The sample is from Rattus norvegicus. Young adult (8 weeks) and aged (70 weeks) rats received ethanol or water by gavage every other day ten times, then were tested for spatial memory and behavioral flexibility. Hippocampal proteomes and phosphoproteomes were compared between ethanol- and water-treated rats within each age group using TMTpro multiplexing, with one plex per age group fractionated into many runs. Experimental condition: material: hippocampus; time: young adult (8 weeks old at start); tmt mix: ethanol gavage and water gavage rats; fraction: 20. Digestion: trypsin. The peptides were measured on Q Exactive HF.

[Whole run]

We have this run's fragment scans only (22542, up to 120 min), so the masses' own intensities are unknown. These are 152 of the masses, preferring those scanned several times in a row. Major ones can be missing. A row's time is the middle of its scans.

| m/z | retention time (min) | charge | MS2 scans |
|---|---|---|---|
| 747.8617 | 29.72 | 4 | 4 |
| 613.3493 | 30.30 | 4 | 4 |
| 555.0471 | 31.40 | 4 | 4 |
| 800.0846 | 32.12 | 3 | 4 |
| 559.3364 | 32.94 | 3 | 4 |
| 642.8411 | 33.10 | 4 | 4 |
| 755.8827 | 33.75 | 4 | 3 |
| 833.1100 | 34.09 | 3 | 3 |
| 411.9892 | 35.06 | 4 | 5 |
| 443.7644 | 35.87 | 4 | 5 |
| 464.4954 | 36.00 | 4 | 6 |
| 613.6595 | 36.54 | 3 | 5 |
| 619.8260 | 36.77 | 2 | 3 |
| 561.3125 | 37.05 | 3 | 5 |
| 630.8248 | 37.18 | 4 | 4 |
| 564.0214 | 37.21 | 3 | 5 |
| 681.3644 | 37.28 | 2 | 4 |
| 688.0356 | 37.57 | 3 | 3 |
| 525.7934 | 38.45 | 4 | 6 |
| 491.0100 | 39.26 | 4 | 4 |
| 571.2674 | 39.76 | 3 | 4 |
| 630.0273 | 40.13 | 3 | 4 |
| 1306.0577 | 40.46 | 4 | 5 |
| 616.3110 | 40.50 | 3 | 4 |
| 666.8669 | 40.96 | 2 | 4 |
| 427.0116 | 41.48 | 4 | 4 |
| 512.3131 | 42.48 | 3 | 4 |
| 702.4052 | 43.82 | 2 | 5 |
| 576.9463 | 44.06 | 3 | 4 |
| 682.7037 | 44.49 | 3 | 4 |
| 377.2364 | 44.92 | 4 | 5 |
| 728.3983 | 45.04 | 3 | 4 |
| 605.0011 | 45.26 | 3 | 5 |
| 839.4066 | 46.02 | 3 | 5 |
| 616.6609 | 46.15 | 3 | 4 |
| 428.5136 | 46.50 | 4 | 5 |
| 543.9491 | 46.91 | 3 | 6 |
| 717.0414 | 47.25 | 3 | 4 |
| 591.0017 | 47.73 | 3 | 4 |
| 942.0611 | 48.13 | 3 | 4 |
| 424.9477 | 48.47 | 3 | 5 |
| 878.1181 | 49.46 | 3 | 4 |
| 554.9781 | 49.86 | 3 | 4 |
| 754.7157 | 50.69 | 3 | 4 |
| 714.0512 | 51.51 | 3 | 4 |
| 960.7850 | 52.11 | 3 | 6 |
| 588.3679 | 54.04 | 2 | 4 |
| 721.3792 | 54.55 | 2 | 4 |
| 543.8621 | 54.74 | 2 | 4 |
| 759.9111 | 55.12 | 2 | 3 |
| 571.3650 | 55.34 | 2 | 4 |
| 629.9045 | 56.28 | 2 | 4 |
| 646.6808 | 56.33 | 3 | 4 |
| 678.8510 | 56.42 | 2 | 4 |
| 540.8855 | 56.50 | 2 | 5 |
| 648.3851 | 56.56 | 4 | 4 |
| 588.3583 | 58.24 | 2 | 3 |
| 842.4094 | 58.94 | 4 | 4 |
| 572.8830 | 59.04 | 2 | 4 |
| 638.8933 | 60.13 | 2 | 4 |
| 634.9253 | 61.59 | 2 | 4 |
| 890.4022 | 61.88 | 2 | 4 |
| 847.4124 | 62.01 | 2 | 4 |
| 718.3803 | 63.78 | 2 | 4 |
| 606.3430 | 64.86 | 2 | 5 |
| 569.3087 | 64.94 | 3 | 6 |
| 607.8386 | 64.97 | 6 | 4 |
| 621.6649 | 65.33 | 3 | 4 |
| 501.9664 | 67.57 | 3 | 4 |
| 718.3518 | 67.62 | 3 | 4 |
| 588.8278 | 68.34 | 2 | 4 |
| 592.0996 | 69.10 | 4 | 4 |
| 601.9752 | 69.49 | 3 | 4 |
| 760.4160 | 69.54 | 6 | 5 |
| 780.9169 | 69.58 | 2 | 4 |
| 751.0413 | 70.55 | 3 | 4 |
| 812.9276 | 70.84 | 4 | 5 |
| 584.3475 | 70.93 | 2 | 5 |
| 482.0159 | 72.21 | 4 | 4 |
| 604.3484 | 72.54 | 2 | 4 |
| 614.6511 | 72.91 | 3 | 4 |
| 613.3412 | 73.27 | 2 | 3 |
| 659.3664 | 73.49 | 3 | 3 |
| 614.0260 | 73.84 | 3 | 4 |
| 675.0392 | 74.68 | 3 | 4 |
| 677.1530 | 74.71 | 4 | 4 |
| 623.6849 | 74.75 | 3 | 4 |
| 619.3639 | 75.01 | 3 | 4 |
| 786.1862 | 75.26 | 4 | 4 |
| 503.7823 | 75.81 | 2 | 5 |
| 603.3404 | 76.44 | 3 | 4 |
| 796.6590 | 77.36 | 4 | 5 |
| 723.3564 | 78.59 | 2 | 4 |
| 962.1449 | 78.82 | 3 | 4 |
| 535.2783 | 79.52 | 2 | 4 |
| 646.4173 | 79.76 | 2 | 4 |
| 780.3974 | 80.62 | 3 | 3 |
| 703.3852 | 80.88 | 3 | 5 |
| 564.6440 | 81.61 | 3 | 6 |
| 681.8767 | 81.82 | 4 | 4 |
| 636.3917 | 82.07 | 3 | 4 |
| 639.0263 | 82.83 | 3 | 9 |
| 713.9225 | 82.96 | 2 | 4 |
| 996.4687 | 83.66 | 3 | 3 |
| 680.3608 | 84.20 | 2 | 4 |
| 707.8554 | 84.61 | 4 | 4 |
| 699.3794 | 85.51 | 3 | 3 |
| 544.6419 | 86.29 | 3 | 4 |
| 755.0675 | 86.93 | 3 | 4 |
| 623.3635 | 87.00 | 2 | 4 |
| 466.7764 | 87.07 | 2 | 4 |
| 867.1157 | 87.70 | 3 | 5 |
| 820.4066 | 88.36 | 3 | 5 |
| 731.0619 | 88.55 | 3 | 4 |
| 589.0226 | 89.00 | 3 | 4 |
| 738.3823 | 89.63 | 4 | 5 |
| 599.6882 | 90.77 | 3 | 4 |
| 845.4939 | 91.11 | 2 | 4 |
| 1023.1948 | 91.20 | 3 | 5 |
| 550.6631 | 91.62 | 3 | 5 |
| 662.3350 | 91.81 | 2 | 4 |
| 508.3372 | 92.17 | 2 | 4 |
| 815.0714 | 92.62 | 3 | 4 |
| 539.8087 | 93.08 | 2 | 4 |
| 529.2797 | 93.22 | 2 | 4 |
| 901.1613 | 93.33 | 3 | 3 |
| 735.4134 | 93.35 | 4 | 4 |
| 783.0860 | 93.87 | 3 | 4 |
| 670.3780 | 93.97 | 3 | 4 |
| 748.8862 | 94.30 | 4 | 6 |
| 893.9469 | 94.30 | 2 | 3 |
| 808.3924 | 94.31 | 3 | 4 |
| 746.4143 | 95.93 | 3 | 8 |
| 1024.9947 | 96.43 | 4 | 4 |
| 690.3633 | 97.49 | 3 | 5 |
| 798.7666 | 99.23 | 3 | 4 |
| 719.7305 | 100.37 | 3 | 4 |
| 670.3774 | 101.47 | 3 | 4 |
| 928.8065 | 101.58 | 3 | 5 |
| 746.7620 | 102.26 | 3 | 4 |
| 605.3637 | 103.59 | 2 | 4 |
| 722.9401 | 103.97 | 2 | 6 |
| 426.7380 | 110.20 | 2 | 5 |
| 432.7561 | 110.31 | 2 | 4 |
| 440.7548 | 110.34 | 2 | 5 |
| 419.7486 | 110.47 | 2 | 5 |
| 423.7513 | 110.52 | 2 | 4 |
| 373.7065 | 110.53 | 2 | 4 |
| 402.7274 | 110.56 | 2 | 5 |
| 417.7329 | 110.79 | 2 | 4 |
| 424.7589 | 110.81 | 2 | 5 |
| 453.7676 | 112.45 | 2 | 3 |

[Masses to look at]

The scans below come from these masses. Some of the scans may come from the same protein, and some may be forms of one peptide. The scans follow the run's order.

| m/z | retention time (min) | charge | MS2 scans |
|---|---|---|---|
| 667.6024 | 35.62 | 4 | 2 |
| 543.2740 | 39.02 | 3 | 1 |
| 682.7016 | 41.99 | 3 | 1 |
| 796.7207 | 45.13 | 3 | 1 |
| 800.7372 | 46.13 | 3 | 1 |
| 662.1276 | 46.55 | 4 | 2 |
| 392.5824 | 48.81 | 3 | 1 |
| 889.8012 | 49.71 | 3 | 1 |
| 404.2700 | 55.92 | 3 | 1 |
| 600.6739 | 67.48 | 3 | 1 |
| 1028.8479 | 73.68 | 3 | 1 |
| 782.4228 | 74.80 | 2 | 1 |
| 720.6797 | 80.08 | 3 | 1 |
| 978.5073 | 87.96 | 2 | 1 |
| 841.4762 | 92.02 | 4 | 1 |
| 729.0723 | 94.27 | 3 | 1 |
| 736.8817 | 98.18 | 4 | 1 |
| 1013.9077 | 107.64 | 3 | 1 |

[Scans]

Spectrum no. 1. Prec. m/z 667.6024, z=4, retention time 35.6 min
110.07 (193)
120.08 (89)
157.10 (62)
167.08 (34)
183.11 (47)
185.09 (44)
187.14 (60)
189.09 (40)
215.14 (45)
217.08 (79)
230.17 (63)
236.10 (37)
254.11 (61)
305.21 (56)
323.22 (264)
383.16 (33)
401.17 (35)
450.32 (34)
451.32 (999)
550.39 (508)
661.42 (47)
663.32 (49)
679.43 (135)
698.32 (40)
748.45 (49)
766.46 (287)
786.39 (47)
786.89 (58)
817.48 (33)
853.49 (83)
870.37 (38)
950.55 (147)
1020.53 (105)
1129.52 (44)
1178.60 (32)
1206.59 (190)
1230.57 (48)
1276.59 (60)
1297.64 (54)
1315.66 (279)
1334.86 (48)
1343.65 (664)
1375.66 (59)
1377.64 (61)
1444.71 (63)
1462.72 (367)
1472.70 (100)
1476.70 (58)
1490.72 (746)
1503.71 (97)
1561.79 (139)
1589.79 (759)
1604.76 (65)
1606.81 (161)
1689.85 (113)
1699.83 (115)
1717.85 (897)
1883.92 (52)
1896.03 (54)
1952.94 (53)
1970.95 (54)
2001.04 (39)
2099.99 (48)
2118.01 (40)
Ion assignments:
y1 +K(+304.21) 451.32
y2 +V 550.39
y3 +E 679.43
y4 +S 766.46
y5 +S 853.49
y6 +P 950.55
b7 1020.53
b9 +GE 1206.59
b10 +H 1343.65
b11 +F 1490.72
b12 +V 1589.79
b13 +Q 1717.85
b17 2118.01
y3-H2O 661.42
y4-H2O 748.45
b10-H2O(2+) 663.32
b11-H2O 1472.70
b12-H2O(2+) 786.39
b12-NH3(2+) 786.89
b13-H2O 1699.83
b15-H2O 1883.92
b16-H2O 1970.95
b17-H2O 2099.99
a9 1178.60
a10 1315.66
a11 1462.72
a12 1561.79
a13 1689.85
PS-CO internal 157.10
PS-H2O internal 167.08
PS internal 185.09
SE-CO internal 189.09
SE internal 217.08
PSSE internal 401.17
H immonium 110.07
F immonium 120.08
cleaved tag 305.21
Suggested sequence: (+304.21)-LTNSQGDGEHFVQPSSEVK(+304.21)
ID confidence: near certain, 99%
Protein: Cilia- and flagella-associated protein 36 (Cfap36, Q4V8E4)

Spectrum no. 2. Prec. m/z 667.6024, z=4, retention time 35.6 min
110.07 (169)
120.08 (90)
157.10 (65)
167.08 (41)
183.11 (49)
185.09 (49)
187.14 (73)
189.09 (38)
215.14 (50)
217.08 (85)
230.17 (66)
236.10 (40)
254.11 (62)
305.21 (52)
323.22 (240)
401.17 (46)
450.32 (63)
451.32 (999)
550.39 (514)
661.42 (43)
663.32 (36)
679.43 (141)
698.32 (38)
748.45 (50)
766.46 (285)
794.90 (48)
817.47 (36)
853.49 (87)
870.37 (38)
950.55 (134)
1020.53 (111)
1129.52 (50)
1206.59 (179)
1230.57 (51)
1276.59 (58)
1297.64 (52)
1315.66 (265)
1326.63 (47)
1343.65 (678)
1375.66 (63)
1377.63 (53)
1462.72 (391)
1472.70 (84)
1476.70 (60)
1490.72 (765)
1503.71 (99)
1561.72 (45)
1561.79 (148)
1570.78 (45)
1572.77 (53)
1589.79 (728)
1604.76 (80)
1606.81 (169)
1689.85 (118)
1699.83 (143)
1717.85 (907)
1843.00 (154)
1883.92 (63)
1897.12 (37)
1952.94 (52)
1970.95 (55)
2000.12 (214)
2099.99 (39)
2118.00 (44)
Same precursor as scan 1 and at about the same time. The peaks in common include that scan's b13, b17, y1, y2, y3, y4, y5 and y6.
Ion assignments:
y1 +K(+304.21) 451.32
y2 +V 550.39
y3 +E 679.43
y4 +S 766.46
y5 +S 853.49
y6 +P 950.55
b7 1020.53
b9 +GE 1206.59
b10 +H 1343.65
b11 +F 1490.72
b12 +V 1589.79
b13 +Q 1717.85
b17 2118.00
y3-H2O 661.42
y4-H2O 748.45
b10-NH3 1326.63
b10-H2O(2+) 663.32
b11-H2O 1472.70
b12-NH3 1572.77
b13-H2O 1699.83
b15-H2O 1883.92
b16-H2O 1970.95
b17-H2O 2099.99
a10 1315.66
a11 1462.72
a12 1561.79
a13 1689.85
PS-CO internal 157.10
PS-H2O internal 167.08
PS internal 185.09
SE-CO internal 189.09
SE internal 217.08
PSSE internal 401.17
H immonium 110.07
F immonium 120.08
cleaved tag 305.21
Suggested sequence: (+304.21)-LTNSQGDGEHFVQPSSEVK(+304.21)
ID confidence: near certain, 99%
Protein: Cilia- and flagella-associated protein 36 (Cfap36, Q4V8E4)

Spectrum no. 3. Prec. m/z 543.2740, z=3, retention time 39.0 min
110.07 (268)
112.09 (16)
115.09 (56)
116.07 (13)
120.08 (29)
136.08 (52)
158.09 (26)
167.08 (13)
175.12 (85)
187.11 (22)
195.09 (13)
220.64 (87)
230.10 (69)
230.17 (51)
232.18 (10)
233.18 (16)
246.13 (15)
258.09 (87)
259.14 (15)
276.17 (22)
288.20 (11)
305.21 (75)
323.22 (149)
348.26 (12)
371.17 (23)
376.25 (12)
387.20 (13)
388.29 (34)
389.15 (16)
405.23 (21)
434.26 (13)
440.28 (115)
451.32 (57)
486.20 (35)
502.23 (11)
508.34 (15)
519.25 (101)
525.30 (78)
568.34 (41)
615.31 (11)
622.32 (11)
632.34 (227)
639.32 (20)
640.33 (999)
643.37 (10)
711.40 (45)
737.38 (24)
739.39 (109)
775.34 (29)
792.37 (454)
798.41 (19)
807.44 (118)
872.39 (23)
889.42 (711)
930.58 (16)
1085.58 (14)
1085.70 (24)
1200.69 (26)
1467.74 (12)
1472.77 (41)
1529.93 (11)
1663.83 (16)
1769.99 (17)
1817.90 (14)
Ion assignments:
y1 +R 175.12
y2 +T 276.17
y4 +DQ 519.25
y5 +L 632.34
y6 +C(+57.02) 792.37
y7 +P 889.42
b2 +(+304.21)-YG 525.30
b3 +D 640.33
b4 +V 739.39
y1-NH3 158.09
y2-NH3 259.14
y3-NH3 387.20
y4-NH3 502.23
y5-NH3 615.31
y6-NH3 775.34
y7-NH3 872.39
b3-H2O 622.32
a1 440.28
a4 711.40
PC(+57.02)-CO internal 230.10
PC(+57.02) internal 258.09
PC(+57.02)L internal 371.17
C(+57.02)LD internal 389.15
PC(+57.02)LD internal 486.20
R-NH3 immonium 112.09
Y immonium 136.08
cleaved tag 305.21
Suggested sequence: (+304.21)-YGDVPC(+57.02)LDQTR
ID confidence: near certain, 99%
Protein: Tyrosine-protein phosphatase non-receptor type 9 (Ptpn9, Q641Z2)

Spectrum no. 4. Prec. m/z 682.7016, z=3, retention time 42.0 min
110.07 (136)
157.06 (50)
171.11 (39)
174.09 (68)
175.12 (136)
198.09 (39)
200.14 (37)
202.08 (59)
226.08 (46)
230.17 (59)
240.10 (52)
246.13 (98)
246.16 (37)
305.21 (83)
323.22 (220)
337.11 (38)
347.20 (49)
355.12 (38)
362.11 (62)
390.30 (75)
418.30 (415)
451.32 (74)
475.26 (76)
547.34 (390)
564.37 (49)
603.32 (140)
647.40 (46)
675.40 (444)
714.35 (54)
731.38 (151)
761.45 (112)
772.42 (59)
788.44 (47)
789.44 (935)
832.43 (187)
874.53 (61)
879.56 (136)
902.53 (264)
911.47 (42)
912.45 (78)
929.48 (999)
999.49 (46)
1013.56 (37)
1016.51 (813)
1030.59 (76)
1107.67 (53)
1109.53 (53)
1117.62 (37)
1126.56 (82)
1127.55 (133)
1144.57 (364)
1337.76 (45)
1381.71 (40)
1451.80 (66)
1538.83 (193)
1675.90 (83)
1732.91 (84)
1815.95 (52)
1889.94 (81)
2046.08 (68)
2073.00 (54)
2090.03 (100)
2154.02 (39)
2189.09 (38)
Ion assignments:
y1 +R 175.12
y2 +A 246.16
y3 +T 347.20
y4 +Q 475.26
y5 +Q 603.32
y6 +Q 731.38
y7 +T 832.43
y8 +P 929.48
y9 +S 1016.51
y10 +Q 1144.57
b1 +(+304.21)-I 418.30
b2 +E 547.34
b3 +Q 675.40
b4 +N 789.44
b5 +L 902.53
b6 +Q 1030.59
b7 +S 1117.62
y6-NH3 714.35
y8-H2O 911.47
y8-NH3 912.45
y9-NH3 999.49
y10-H2O 1126.56
y10-NH3 1127.55
b4-NH3 772.42
b6-NH3 1013.56
a1 390.30
a3 647.40
a4 761.45
a5 874.53
prec 2046.08
cleaved tag 305.21
Suggested sequence: (+304.21)-IEQNLQSPTQQQTAR
ID confidence: near certain, 99%
Protein: Serine/threonine-protein kinase (Ulk1, D3ZMG0)

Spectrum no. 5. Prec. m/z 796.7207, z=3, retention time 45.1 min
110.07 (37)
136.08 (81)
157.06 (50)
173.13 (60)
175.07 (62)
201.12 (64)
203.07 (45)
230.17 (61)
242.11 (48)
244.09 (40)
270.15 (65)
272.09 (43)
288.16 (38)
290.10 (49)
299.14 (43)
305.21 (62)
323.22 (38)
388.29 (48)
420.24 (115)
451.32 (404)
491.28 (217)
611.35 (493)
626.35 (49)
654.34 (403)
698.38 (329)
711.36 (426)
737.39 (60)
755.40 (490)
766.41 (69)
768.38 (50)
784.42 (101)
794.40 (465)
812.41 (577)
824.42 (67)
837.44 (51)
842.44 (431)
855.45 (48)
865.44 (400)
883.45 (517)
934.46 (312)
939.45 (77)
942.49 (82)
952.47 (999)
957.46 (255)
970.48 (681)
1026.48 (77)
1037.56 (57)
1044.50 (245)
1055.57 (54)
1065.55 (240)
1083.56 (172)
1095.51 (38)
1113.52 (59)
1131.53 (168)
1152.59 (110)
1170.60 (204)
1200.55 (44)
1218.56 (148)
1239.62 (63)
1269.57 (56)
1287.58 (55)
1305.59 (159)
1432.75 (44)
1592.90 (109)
Ion assignments:
y1 +K(+304.21) 451.32
y2 +C(+57.02) 611.35
y3 +S 698.38
y4 +G 755.40
y5 +S 842.44
y6 +N(+0.98) 957.46
y7 +S 1044.50
y8 +S 1131.53
y9 +S 1218.56
y10 +S 1305.59
b1 +(+304.21)-D 420.24
b2 +A 491.28
b3 +Y 654.34
b4 +G 711.36
b5 +T 812.41
b6 +A 883.45
b7 +S 970.48
b8 +L 1083.56
b9 +S 1170.60
y4-H2O 737.39
y5-H2O 824.42
y6-H2O 939.45
y7-H2O 1026.48
y8-H2O 1113.52
y9-H2O 1200.55
y10-H2O 1287.58
b5-H2O 794.40
b6-H2O 865.44
b7-H2O 952.47
b8-H2O 1065.55
b9-H2O 1152.59
b10-H2O 1239.62
a3 626.35
a5 784.42
a6 855.45
a7 942.49
a8 1055.57
SS-H2O internal 157.06
SL-CO internal 173.13
SS internal 175.07
SL internal 201.12
SN(+0.98) internal 203.07
SLS-H2O internal 270.15
SSN(+0.98)-H2O internal 272.09
SLS internal 288.16
SSN(+0.98) internal 290.10
Y immonium 136.08
cleaved tag 305.21
Suggested sequence: (+304.21)-DAYGTASLSSSSN(+0.98)SGSC(+57.02)K(+304.21)
ID confidence: near certain, 99%
Protein: Syntaphilin (Snph, B5DF41)

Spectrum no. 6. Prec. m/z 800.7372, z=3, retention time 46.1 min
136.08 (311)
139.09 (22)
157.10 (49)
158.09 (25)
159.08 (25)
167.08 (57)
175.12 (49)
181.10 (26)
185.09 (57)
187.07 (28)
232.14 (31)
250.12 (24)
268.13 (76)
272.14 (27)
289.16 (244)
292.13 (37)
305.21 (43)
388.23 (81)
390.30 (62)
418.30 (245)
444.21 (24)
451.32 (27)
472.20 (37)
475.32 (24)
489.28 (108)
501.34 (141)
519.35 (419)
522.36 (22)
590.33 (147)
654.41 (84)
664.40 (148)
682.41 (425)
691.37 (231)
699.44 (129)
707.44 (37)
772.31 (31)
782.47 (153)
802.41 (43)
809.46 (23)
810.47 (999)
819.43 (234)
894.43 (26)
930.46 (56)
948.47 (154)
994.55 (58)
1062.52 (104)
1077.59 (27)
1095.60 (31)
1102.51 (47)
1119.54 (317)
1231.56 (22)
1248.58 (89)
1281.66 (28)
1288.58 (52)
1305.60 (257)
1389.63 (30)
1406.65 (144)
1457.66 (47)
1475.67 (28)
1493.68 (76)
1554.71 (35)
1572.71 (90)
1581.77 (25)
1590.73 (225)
Ion assignments:
y1 +R 175.12
y2 +G 232.14
y3 +G 289.16
y4 +V 388.23
y5 +T 489.28
y6 +T 590.33
y7 +T 691.37
y8 +Q 819.43
y9 +E 948.47
y10 +N 1062.52
y11 +G 1119.54
y12 +E 1248.58
y13 +G 1305.60
y14 +T 1406.65
y15 +S 1493.68
y16 +P 1590.73
b1 +(+304.21)-I 418.30
b2 +T 519.35
b3 +Y 682.41
b4 +Q 810.47
b6 +PS 994.55
b7 +T 1095.60
b9 +GE 1281.66
b12 +GNE 1581.77
y1-NH3 158.09
y3-NH3 272.14
y8-NH3 802.41
y9-H2O 930.46
y11-NH3 1102.51
y12-NH3 1231.56
y13-NH3 1288.58
y14-NH3 1389.63
y15-H2O 1475.67
y16-H2O 1572.71
b2-H2O 501.34
b3-H2O 664.40
b7-H2O 1077.59
a1 390.30
a3 654.41
a4 782.47
VG internal 157.10
TG internal 159.08
PS-H2O internal 167.08
PS internal 185.09
GE internal 187.07
YQ internal 292.13
PSTGE internal 472.20
Y immonium 136.08
cleaved tag 305.21
Suggested sequence: (+304.21)-ITYQPSTGEGNEQTTTVGGR
ID confidence: near certain, 99%
Protein: Collagen type XII alpha 1 chain (Col12a1, A0A0G2KAJ7)

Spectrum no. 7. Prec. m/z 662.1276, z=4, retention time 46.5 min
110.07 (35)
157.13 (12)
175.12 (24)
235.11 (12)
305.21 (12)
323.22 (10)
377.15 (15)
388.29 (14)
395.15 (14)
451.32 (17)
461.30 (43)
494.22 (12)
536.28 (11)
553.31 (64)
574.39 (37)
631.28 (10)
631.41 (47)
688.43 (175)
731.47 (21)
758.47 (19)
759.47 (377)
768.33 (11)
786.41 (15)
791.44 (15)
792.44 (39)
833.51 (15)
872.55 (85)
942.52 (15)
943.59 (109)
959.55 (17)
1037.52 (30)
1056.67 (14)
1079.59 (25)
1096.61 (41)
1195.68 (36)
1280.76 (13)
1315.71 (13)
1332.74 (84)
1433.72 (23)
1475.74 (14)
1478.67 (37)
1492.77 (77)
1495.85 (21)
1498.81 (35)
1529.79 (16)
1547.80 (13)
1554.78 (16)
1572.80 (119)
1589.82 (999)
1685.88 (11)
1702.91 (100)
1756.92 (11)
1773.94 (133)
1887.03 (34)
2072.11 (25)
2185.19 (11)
Ion assignments:
y1 +R 175.12
y5 553.31
y8 +HLR 959.55
y9 +H 1096.61
y10 +V 1195.68
y11 +H 1332.74
y12 +C(+57.02) 1492.77
y13 +P 1589.82
y14 +I 1702.91
y15 +A 1773.94
y16 +L 1887.03
y19 +GGA 2072.11
y20 +L 2185.19
b2 +(+304.21)-GV 461.30
b3 +L 574.39
b4 +G 631.41
b5 +G 688.43
b6 +A 759.47
b7 +L 872.55
b8 +A 943.59
b9 +I 1056.67
y5-NH3 536.28
y8-NH3 942.52
y9-NH3 1079.59
y11-NH3 1315.71
y12-NH3 1475.74
y13-NH3 1572.80
y13-H2O(2+) 786.41
y14-NH3 1685.88
y15-NH3 1756.92
a6 731.47
PC(+57.02)H internal 395.15
PC(+57.02)HV internal 494.22
PC(+57.02)HVH internal 631.28
PC(+57.02)HVHH internal 768.33
H immonium 110.07
cleaved tag 305.21
Suggested sequence: (+304.21)-GVLGGALAIPC(+57.02)HVHHLRPPPSR
ID confidence: near certain, 99%
Protein: Brevican core protein (Bcan, P55068)

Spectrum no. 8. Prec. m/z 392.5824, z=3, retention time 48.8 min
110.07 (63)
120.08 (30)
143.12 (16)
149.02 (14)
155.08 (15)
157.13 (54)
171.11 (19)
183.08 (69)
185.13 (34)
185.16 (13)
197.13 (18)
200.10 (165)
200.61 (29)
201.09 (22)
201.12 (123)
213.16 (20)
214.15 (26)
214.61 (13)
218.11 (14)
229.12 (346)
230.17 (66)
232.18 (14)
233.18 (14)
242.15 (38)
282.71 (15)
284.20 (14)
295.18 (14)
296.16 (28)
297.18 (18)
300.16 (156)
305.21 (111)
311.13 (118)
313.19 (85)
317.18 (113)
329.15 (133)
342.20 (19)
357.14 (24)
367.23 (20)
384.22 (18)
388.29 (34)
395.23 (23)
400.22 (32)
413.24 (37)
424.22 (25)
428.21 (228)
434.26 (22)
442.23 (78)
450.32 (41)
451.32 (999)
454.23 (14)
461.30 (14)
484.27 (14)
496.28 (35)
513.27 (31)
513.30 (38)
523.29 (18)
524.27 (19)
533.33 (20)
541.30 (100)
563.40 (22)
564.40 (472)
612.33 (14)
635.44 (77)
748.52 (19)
Ion assignments:
y1 +K(+304.21) 451.32
y2 +L 564.40
y2(2+) 282.71
y3 +A 635.44
y4 +L 748.52
b2 +VE 229.12
b3 +A 300.16
b4 +Q 428.21
b5 +L 541.30
b6 +A 612.33
b5-H2O 523.29
b5-NH3 524.27
a2 201.12
a4 400.22
a5 513.30
LA-CO internal 157.13
EA-H2O internal 183.08
LA internal 185.13
AQ internal 200.10
EA internal 201.09
QL-CO internal 214.15
QL internal 242.15
EAQ-H2O internal 311.13
AQL internal 313.19
EAQ internal 329.15
AQLA internal 384.22
EAQL internal 442.23
cleaved tag 305.21
Suggested sequence: VEAQLALK(+304.21)
ID confidence: near certain, 99%
Protein: Syntaphilin (Snph, B5DF41)

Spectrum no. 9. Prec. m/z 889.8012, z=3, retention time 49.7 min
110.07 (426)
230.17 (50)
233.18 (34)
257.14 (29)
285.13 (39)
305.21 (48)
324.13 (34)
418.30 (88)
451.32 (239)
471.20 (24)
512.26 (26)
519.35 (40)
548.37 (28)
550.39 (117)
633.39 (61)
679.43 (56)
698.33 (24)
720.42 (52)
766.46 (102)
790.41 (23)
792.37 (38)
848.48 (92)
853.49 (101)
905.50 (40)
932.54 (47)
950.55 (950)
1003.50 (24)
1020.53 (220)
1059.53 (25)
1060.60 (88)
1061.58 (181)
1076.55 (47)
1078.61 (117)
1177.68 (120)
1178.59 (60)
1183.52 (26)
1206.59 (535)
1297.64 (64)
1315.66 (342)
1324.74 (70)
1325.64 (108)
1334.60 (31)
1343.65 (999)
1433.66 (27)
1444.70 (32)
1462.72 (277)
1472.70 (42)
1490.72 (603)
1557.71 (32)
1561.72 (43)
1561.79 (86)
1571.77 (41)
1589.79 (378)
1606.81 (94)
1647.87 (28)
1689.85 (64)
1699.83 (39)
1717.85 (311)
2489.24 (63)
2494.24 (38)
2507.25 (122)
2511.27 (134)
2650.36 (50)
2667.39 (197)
Same neutral mass as scan 1, at another charge, but 14 min later. Shared peaks include that scan's b12, b13, y1, y2, y3, y4, y5 and y6.
Ion assignments:
y1 +K(+304.21) 451.32
y2 +V 550.39
y3 +E 679.43
y4 +S 766.46
y5 +S 853.49
y6 +P 950.55
y7 +Q 1078.61
y8 +V 1177.68
y9 +F 1324.74
y12 +GEH 1647.87
b1 +(+304.21)-L 418.30
b2 +T 519.35
b3 +N 633.39
b4 +S 720.42
b5 +Q 848.48
b6 +G 905.50
b7 +D 1020.53
b9 +GE 1206.59
b10 +H 1343.65
b11 +F 1490.72
b12 +V 1589.79
b13 +Q 1717.85
y6-H2O 932.54
y7-H2O 1060.60
y7-NH3 1061.58
b7-NH3 1003.50
b10-H2O 1325.64
b11-H2O 1472.70
b12-H2O 1571.77
b13-H2O 1699.83
a9 1178.59
a10 1315.66
a11 1462.72
a12 1561.79
a13 1689.85
prec 2667.39
HF-CO internal 257.14
HF internal 285.13
GEH internal 324.13
GEHF internal 471.20
HFVQ internal 512.26
H immonium 110.07
cleaved tag 305.21
Suggested sequence: (+304.21)-LTNSQGDGEHFVQPSSEVK(+304.21)
ID confidence: near certain, 99%
Protein: Cilia- and flagella-associated protein 36 (Cfap36, Q4V8E4)

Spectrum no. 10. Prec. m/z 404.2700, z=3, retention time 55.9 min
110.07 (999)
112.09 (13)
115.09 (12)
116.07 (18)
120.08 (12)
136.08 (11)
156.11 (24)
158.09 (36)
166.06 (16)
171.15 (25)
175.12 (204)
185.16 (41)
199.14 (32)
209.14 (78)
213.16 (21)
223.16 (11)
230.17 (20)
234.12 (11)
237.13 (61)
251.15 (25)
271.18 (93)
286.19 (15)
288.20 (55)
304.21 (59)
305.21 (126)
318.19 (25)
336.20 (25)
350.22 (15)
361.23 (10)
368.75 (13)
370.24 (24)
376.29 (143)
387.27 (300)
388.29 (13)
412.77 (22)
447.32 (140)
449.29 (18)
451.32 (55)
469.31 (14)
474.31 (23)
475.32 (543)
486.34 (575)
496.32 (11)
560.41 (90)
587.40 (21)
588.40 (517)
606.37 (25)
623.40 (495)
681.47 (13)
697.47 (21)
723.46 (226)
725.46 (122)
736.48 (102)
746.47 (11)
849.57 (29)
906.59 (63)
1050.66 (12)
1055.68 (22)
Ion assignments:
y1 +R 175.12
y2 +I 288.20
y3 +V 387.27
y4 +V 486.34
y5 +H 623.40
y6 +L 736.48
y6(2+) 368.75
y7 +L 849.57
b2 +(+304.21)-GL 475.32
b3 +L 588.40
b4 +H 725.46
b5(2+) +V 412.77
y1-NH3 158.09
y2-NH3 271.18
y3-NH3 370.24
y4-NH3 469.31
y5-NH3 606.37
a2 447.32
a3 560.41
a4 697.47
VV-CO internal 171.15
VI-CO internal 185.16
VV internal 199.14
HV-CO internal 209.14
VI internal 213.16
LH-CO internal 223.16
HV internal 237.13
LH internal 251.15
HVV internal 336.20
LHV internal 350.22
LHVV internal 449.29
H immonium 110.07
R-NH3 immonium 112.09
cleaved tag 305.21
Suggested sequence: (+304.21)-GLLHVVIR
ID confidence: near certain, 99%
Protein: Isoform 4 of Protein NDRG4 (Ndrg4, Q9Z2L9-4) (or a close relative)

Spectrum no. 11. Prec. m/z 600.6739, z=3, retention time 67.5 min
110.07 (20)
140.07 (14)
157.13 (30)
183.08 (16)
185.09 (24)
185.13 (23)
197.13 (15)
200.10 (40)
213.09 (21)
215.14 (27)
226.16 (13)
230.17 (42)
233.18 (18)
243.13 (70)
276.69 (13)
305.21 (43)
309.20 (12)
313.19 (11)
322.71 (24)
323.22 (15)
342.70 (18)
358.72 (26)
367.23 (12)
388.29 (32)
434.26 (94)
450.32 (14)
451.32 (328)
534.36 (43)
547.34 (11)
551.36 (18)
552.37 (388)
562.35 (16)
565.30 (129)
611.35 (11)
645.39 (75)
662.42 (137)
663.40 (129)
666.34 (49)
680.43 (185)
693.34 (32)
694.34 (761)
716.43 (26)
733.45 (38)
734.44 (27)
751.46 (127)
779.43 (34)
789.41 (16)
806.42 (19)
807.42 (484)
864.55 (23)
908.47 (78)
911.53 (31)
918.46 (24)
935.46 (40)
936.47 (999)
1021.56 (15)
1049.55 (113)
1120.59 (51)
Ion assignments:
y1 +K(+304.21) 451.32
y1(2+) 226.16
y2 +T 552.37
y2(2+) 276.69
y3 +Q 680.43
y4 +A 751.46
y5 +L 864.55
b1 +(+304.21)-E 434.26
b2 +M 565.30
b3 +E 694.34
b4 +L 807.42
b5 +E 936.47
b6 +L 1049.55
b7 +A 1120.59
y2-H2O 534.36
y3-H2O 662.42
y3-NH3 663.40
y4-H2O 733.45
y4-NH3 734.44
y4-H2O(2+) 367.23
b4-H2O 789.41
b5-H2O 918.46
a3 666.34
a4 779.43
a5 908.47
a6 1021.56
LA-CO internal 157.13
LA internal 185.13
AQ internal 200.10
EL-CO internal 215.14
EL internal 243.13
LAQ internal 313.19
cleaved tag 305.21
Suggested sequence: (+304.21)-EMELELAQTK(+304.21)
ID confidence: near certain, 99%
Protein: RAB GTPase activating protein 1-like (Rabgap1l, A0A8I6AXS5)

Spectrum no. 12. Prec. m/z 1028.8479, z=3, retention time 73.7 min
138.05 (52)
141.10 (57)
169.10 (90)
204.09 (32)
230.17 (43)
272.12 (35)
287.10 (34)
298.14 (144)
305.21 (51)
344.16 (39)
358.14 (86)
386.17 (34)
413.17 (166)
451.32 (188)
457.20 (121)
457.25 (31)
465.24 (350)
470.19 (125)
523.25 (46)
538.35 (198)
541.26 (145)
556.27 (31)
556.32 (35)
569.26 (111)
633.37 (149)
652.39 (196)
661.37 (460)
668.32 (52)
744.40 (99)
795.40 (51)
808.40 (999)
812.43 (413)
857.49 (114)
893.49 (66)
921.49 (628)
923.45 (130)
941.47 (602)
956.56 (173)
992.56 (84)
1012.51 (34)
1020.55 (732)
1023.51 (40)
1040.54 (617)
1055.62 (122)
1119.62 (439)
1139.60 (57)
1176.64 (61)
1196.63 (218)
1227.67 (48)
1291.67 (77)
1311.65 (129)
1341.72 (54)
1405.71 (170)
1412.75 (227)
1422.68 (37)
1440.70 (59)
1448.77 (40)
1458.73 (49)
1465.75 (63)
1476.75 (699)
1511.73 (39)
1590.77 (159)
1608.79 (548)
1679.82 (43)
Ion assignments:
y1 +K(+304.21) 451.32
y2 +S 538.35
y3 +N 652.39
y4 +C(+57.02) 812.43
y5 +E 941.47
y6 +V 1040.54
y7 +V 1139.60
y8 +G 1196.63
y9 +D 1311.65
y10 +E 1440.70
y11 +A 1511.73
y12 +P 1608.79
y13 +A 1679.82
b1 +(+304.21)-C(+57.02) 465.24
b3 +PV 661.37
b4 +M(+15.99) 808.40
b5 +L 921.49
b6 +V 1020.55
b7 +V 1119.62
b8 +G 1176.64
b9 +D 1291.67
b10 +N 1405.71
b11 +A 1476.75
y4-NH3 795.40
y5-H2O 923.45
y6-NH3 1023.51
y10-H2O 1422.68
y12-H2O 1590.77
b4-CH4SO 744.40
b5-CH4SO 857.49
b6-CH4SO 956.56
b7-CH4SO 1055.62
b9-CH4SO 1227.67
b10-CH4SO 1341.72
b11-CH4SO 1412.75
b11-H2O 1458.73
a3 633.37
a5 893.49
a6 992.56
AP-CO internal 141.10
AP internal 169.10
VGD internal 272.12
GDN internal 287.10
PAE internal 298.14
PVM(+15.99) internal 344.16
GDNA internal 358.14
VGDN internal 386.17
PAED internal 413.17
PVM(+15.99)L internal 457.25
PAEDG internal 470.19
PVM(+15.99)LV internal 556.32
PAEDGV internal 569.26
cleaved tag 305.21
Suggested sequence: (+304.21)-C(+57.02)PVM(+15.99)LVVGDNAPAEDGVVEC(+57.02)NSK(+304.21)
ID confidence: near certain, 99%
Protein: Isoform 4 of Protein NDRG4 (Ndrg4, Q9Z2L9-4) (or a close relative)

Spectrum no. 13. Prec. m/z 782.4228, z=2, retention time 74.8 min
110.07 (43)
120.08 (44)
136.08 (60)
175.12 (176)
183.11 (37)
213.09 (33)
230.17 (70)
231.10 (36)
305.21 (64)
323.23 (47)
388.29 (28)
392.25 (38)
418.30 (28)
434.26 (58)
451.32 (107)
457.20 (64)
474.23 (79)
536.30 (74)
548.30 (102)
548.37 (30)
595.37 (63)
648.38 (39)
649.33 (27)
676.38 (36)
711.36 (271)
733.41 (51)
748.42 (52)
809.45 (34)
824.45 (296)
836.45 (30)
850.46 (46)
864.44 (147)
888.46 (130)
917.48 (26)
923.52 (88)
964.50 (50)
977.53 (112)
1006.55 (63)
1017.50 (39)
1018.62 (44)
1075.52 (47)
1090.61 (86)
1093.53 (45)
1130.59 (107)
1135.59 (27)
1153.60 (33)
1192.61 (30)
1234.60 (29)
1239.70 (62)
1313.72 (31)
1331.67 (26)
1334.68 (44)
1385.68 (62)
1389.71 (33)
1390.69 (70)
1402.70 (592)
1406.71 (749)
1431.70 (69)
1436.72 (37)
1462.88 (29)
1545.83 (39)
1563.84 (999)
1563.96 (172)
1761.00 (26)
Ion assignments:
y1 +R 175.12
y4 +PSD 474.23
y8 888.46
y9 +E 1017.50
y10 +L 1130.59
b1 +(+304.21)-E 434.26
b3 +LE 676.38
b4 +G 733.41
b5 +M 864.44
b6 +L 977.53
b7 +L 1090.61
y4-NH3 457.20
a3 648.38
a5 836.45
prec 1563.84
cleaved tag 305.21
Suggested sequence: (+304.21)-ELEGMLLPSDR
ID confidence: near certain, 99%
Protein: Protein OS-9 (Os9, Q5RKH6)

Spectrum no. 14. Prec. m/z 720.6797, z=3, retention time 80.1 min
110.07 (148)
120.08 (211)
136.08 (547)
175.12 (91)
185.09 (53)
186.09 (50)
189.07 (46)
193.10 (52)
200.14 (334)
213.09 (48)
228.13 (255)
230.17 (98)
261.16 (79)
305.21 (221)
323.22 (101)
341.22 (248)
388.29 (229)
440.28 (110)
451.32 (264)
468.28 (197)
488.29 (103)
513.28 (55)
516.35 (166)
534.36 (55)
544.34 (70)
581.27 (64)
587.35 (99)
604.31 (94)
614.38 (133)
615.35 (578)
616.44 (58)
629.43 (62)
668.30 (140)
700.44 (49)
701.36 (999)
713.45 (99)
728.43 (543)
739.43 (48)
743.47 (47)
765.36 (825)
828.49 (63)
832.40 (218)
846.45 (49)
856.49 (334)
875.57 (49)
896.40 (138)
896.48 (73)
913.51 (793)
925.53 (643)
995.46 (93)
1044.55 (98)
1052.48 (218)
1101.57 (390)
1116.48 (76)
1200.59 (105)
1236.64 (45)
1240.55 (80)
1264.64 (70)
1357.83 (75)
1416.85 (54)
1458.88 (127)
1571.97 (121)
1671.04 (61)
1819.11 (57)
Ion assignments:
y1 +R 175.12
y5 581.27
y6 +S 668.30
y7 +P 765.36
y8 +M 896.40
y10 +GY 1116.48
b1 +(+304.21)-Y 468.28
b2 +F 615.35
b3 +L 728.43
b4 +Q 856.49
b5 +G 913.51
b6 +M 1044.55
b7 +G 1101.57
b8 +Y 1264.64
y6-CH4SO 604.31
y7-CH4SO 701.36
y8-CH4SO 832.40
y9-CH4SO 995.46
y10-CH4SO 1052.48
y12-CH4SO 1240.55
b5-NH3 896.48
a1 440.28
a2 587.35
a3 700.44
a8 1236.64
PS internal 185.09
QG internal 186.09
GM internal 189.07
FL internal 261.16
F immonium 120.08
Y immonium 136.08
cleaved tag 305.21
Suggested sequence: (+304.21)-YFLQGMGYMPSASM(+15.99)TR
ID confidence: near certain, 99%
Protein: Isoform 4 of Protein NDRG4 (Ndrg4, Q9Z2L9-4) (or a close relative)

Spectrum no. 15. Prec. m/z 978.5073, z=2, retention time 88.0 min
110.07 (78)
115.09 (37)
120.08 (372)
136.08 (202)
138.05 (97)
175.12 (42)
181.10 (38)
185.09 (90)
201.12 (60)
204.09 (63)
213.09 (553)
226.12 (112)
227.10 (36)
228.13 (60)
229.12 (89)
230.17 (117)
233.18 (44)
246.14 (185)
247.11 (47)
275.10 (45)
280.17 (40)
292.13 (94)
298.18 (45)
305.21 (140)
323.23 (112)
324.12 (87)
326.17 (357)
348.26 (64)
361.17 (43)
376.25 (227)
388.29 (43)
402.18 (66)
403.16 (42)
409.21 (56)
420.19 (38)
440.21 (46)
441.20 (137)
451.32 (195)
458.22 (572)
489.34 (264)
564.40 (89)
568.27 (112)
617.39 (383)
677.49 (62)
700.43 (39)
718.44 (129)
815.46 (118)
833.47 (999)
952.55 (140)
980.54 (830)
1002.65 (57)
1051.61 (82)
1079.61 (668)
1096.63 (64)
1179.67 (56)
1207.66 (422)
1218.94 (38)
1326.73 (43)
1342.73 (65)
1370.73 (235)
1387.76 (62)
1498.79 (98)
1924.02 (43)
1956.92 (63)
Ion assignments:
y2 +LN 246.14
y3 +D 361.17
y4 +P 458.22
b1 +(+304.21)-A 376.25
b2 +I 489.34
b3 +Q 617.39
b4 +T 718.44
b5 +D 833.47
b6 +F 980.54
b7 +V 1079.61
b8 +Q 1207.66
b9 +Y 1370.73
b10 +Q 1498.79
y2-H2O 228.13
y2-NH3 229.12
y4-H2O 440.21
y4-NH3 441.20
y5-H2O 568.27
b4-H2O 700.43
b5-H2O 815.46
a1 348.26
a6 952.55
a7 1051.61
a8 1179.67
a9 1342.73
PD-CO internal 185.09
PD internal 213.09
QP internal 226.12
QY internal 292.13
PDL internal 326.17
QYQ internal 420.19
F immonium 120.08
Y immonium 136.08
cleaved tag 305.21
Suggested sequence: (+304.21)-AIQTDFVQYQPDLN
ID confidence: near certain, 99%
Protein: Syntaphilin (Snph, B5DF41)

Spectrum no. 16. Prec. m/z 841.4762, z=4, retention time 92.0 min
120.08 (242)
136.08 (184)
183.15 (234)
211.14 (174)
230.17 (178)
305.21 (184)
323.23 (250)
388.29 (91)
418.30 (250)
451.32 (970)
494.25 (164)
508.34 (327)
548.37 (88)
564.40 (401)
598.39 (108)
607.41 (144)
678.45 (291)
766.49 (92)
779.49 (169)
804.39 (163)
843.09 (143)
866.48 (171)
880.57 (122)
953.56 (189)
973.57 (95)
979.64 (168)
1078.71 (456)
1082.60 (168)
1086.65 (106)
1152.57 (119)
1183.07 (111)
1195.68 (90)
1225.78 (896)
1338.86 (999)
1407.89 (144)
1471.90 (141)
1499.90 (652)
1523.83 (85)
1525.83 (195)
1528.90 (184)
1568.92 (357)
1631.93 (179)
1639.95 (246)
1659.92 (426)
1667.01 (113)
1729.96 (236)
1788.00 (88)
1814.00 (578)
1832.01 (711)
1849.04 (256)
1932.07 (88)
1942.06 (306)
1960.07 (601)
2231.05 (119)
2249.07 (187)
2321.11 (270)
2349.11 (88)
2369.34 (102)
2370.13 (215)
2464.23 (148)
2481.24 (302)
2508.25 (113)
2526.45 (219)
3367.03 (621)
Ion assignments: no assignments
Suggested sequence: no reliable match

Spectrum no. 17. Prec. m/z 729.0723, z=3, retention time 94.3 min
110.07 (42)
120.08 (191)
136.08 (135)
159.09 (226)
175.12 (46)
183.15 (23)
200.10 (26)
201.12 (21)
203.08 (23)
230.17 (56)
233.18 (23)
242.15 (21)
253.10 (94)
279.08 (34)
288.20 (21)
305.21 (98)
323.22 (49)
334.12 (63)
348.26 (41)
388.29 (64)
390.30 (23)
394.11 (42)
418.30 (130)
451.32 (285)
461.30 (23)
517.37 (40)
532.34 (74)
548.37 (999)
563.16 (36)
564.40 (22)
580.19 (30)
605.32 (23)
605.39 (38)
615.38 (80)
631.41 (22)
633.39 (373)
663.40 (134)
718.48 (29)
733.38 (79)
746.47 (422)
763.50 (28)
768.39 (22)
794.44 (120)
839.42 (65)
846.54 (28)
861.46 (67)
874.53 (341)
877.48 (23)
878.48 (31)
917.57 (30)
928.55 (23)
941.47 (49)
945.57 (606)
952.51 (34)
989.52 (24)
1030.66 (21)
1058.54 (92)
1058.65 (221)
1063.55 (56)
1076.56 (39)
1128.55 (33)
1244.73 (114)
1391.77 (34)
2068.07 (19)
Ion assignments:
y1 +K(+304.21) 451.32
y2 +P 548.37
y3 +D 663.40
y4 +M 794.44
y5 +M(+15.99) 941.47
b1 +(+304.21)-I 418.30
b2 +N 532.34
b3 +T 633.39
b4 +L 746.47
b5 +Q 874.53
b6 +A 945.57
b7 +I 1058.65
b8 +W 1244.73
b9 +M(+15.99) 1391.77
y5-CH4SO 877.48
y6-CH4SO 1063.55
b3-H2O 615.38
b6-NH3 928.55
a1 390.30
a3 605.39
a4 718.48
a5 846.54
a6 917.57
a7 1030.66
QA internal 200.10
LQ internal 242.15
M(+15.99)M internal 279.08
WM(+15.99) internal 334.12
M(+15.99)MD internal 394.11
WM(+15.99)MD internal 580.19
W immonium 159.09
cleaved tag 305.21
Suggested sequence: (+304.21)-INTLQAIWM(+15.99)MDPK(+304.21)
ID confidence: near certain, 99%
Protein: Heat shock protein 75 kDa, mitochondrial (Trap1, Q5XHZ0)

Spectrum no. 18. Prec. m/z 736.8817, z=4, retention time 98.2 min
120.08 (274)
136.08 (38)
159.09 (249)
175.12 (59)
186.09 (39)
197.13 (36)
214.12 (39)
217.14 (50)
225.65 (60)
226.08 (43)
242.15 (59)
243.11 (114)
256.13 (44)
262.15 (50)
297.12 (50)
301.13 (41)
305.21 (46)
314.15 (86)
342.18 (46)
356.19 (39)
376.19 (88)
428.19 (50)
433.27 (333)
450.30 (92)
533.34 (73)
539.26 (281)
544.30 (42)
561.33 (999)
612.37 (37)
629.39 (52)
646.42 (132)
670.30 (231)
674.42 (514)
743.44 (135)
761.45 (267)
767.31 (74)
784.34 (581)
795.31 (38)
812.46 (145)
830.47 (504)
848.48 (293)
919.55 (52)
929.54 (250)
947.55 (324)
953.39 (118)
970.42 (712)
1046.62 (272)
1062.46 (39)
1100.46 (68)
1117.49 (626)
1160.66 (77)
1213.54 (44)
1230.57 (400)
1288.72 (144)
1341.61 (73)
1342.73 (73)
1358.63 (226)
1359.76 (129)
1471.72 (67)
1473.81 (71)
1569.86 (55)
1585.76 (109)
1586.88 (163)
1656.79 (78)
Ion assignments:
y1 +R 175.12
y2 +S 262.15
y3 +N 376.19
y4 +Y 539.26
y5 +M 670.30
y6 +N 784.34
y7 +W 970.42
y8 +F 1117.49
y9 +L 1230.57
y10 +Q 1358.63
y11 +L 1471.72
y12 +N 1585.76
y13 +A 1656.79
b1 +(+304.21)-Q 433.27
b2 +Q 561.33
b3 +I 674.42
b4 +S 761.45
b5 +S 848.48
b6 +V 947.55
b7 +V 1046.62
b8 +N 1160.66
b9 +Q 1288.72
b10 +A 1359.76
b11 +N 1473.81
b12 +L 1586.88
y6-NH3 767.31
y7-NH3 953.39
y8-NH3 1100.46
y9-NH3 1213.54
y10-NH3 1341.61
b2-NH3 544.30
b4-H2O 743.44
b5-H2O 830.47
b6-H2O 929.54
b10-NH3 1342.73
b12-NH3 1569.86
a2 533.34
a3 646.42
a6 919.55
AN internal 186.09
VN internal 214.12
QI internal 242.15
NQ internal 243.11
WN internal 301.13
NQA internal 314.15
VNQ internal 342.18
NLQ internal 356.19
NQAN internal 428.19
F immonium 120.08
Y immonium 136.08
W immonium 159.09
cleaved tag 305.21
Suggested sequence: (+304.21)-QQISSVVNQANLQLFWNMYNSR
ID confidence: near certain, 99%
Protein: Isoform 4 of Protein NDRG4 (Ndrg4, Q9Z2L9-4) (or a close relative)

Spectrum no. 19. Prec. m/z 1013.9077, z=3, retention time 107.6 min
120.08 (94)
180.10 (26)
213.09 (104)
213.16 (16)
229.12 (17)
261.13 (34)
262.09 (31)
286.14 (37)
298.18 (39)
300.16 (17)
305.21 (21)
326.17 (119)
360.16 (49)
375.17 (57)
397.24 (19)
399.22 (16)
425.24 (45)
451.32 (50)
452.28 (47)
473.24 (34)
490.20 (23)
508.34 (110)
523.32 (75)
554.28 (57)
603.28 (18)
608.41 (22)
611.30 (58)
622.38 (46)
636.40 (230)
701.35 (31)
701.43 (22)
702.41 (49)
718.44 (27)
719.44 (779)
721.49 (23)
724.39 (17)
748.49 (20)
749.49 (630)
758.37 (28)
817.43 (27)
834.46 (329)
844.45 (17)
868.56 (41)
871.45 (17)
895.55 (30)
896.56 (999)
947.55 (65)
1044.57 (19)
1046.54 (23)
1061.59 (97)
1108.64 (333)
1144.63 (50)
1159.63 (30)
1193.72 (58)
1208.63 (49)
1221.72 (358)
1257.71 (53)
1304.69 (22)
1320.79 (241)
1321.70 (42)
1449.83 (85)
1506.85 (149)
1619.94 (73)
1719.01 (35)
Ion assignments:
y1 +K(+304.21) 451.32
y2 +G 508.34
y3 +N 622.38
y4 +P 719.44
y5 +D 834.46
y6 +I 947.55
y7 +N 1061.59
y8 +M(+15.99) 1208.63
y9 +L 1321.70
b1 +(+304.21)-F 452.28
b2 +A 523.32
b3 +L 636.40
b4 +I 749.49
b5 +F 896.56
b7 +PD 1108.64
b8 +L 1221.72
b9 +V 1320.79
b10 +E 1449.83
b11 +G 1506.85
b12 +L 1619.94
b13 +V 1719.01
y4-H2O 701.43
y4-NH3 702.41
y5-NH3 817.43
y7-NH3 1044.57
y8-CH4SO 1144.63
y9-CH4SO 1257.71
y9-NH3 1304.69
a3 608.41
a4 721.49
a5 868.56
a8 1193.72
PD internal 213.09
LV internal 213.16
DL internal 229.12
LM(+15.99) internal 261.13
M(+15.99)N internal 262.09
VEG internal 286.14
EGL internal 300.16
PDL internal 326.17
FPD internal 360.16
LM(+15.99)N internal 375.17
LVEG internal 399.22
PDLV internal 425.24
IFPD internal 473.24
M(+15.99)NID internal 490.20
PDLVE internal 554.28
PDLVEG internal 611.30
F immonium 120.08
cleaved tag 305.21
Suggested sequence: (+304.21)-FALIFPDLVEGLVLM(+15.99)NIDPNGK(+304.21)
ID confidence: near certain, 99%
Protein: Isoform 4 of Protein NDRG4 (Ndrg4, Q9Z2L9-4) (or a close relative)

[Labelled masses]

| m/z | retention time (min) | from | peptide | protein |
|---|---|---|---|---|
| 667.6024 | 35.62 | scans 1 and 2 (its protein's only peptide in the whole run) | (+304.21)-LTNSQGDGEHFVQPSSEVK(+304.21) | Cfap36 (rests on one peptide) |
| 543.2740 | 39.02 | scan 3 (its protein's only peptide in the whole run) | (+304.21)-YGDVPC(+57.02)LDQTR | Ptpn9 (rests on one peptide) |
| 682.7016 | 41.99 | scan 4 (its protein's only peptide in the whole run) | (+304.21)-IEQNLQSPTQQQTAR | Ulk1 (rests on one peptide) |
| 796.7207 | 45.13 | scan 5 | (+304.21)-DAYGTASLSSSSN(+0.98)SGSC(+57.02)K(+304.21) | Snph |
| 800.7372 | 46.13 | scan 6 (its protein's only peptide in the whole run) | (+304.21)-ITYQPSTGEGNEQTTTVGGR | Col12a1 (rests on one peptide) |
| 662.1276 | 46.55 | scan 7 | (+304.21)-GVLGGALAIPC(+57.02)HVHHLRPPPSR | Bcan |
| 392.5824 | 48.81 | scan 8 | VEAQLALK(+304.21) | Snph |
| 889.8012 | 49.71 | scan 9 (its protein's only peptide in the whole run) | (+304.21)-LTNSQGDGEHFVQPSSEVK(+304.21) | Cfap36 (rests on one peptide) |
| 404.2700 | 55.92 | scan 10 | (+304.21)-GLLHVVIR | Ndrg4 (or a close relative) |
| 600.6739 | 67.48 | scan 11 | (+304.21)-EMELELAQTK(+304.21) | Rabgap1l |
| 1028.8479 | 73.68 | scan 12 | (+304.21)-C(+57.02)PVM(+15.99)LVVGDNAPAEDGVVEC(+57.02)NSK(+304.21) | Ndrg4 (or a close relative) |
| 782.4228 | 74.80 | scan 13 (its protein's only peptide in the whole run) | (+304.21)-ELEGMLLPSDR | Os9 (rests on one peptide) |
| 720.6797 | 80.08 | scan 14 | (+304.21)-YFLQGMGYMPSASM(+15.99)TR | Ndrg4 (or a close relative) |
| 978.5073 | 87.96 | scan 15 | (+304.21)-AIQTDFVQYQPDLN | Snph |
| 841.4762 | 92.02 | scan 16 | not assigned | - |
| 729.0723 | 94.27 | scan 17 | (+304.21)-INTLQAIWM(+15.99)MDPK(+304.21) | Trap1 |
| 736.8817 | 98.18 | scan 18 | (+304.21)-QQISSVVNQANLQLFWNMYNSR | Ndrg4 (or a close relative) |
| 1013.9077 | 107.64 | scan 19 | (+304.21)-FALIFPDLVEGLVLM(+15.99)NIDPNGK(+304.21) | Ndrg4 (or a close relative) |

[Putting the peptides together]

- Scans 5, 8 and 15: 3 peptides of Syntaphilin (Snph, B5DF41). These scans cover residues 27-44, 129-136 and 313-326 of its 504 residues.
- Scans 10, 12, 14, 18 and 19: 5 peptides of Isoform 4 of Protein NDRG4 (Ndrg4, Q9Z2L9-4). These scans cover residues 16-23, 123-144, 187-208, 227-249 and 281-296 of its 339 residues. Each could also come from a close relative.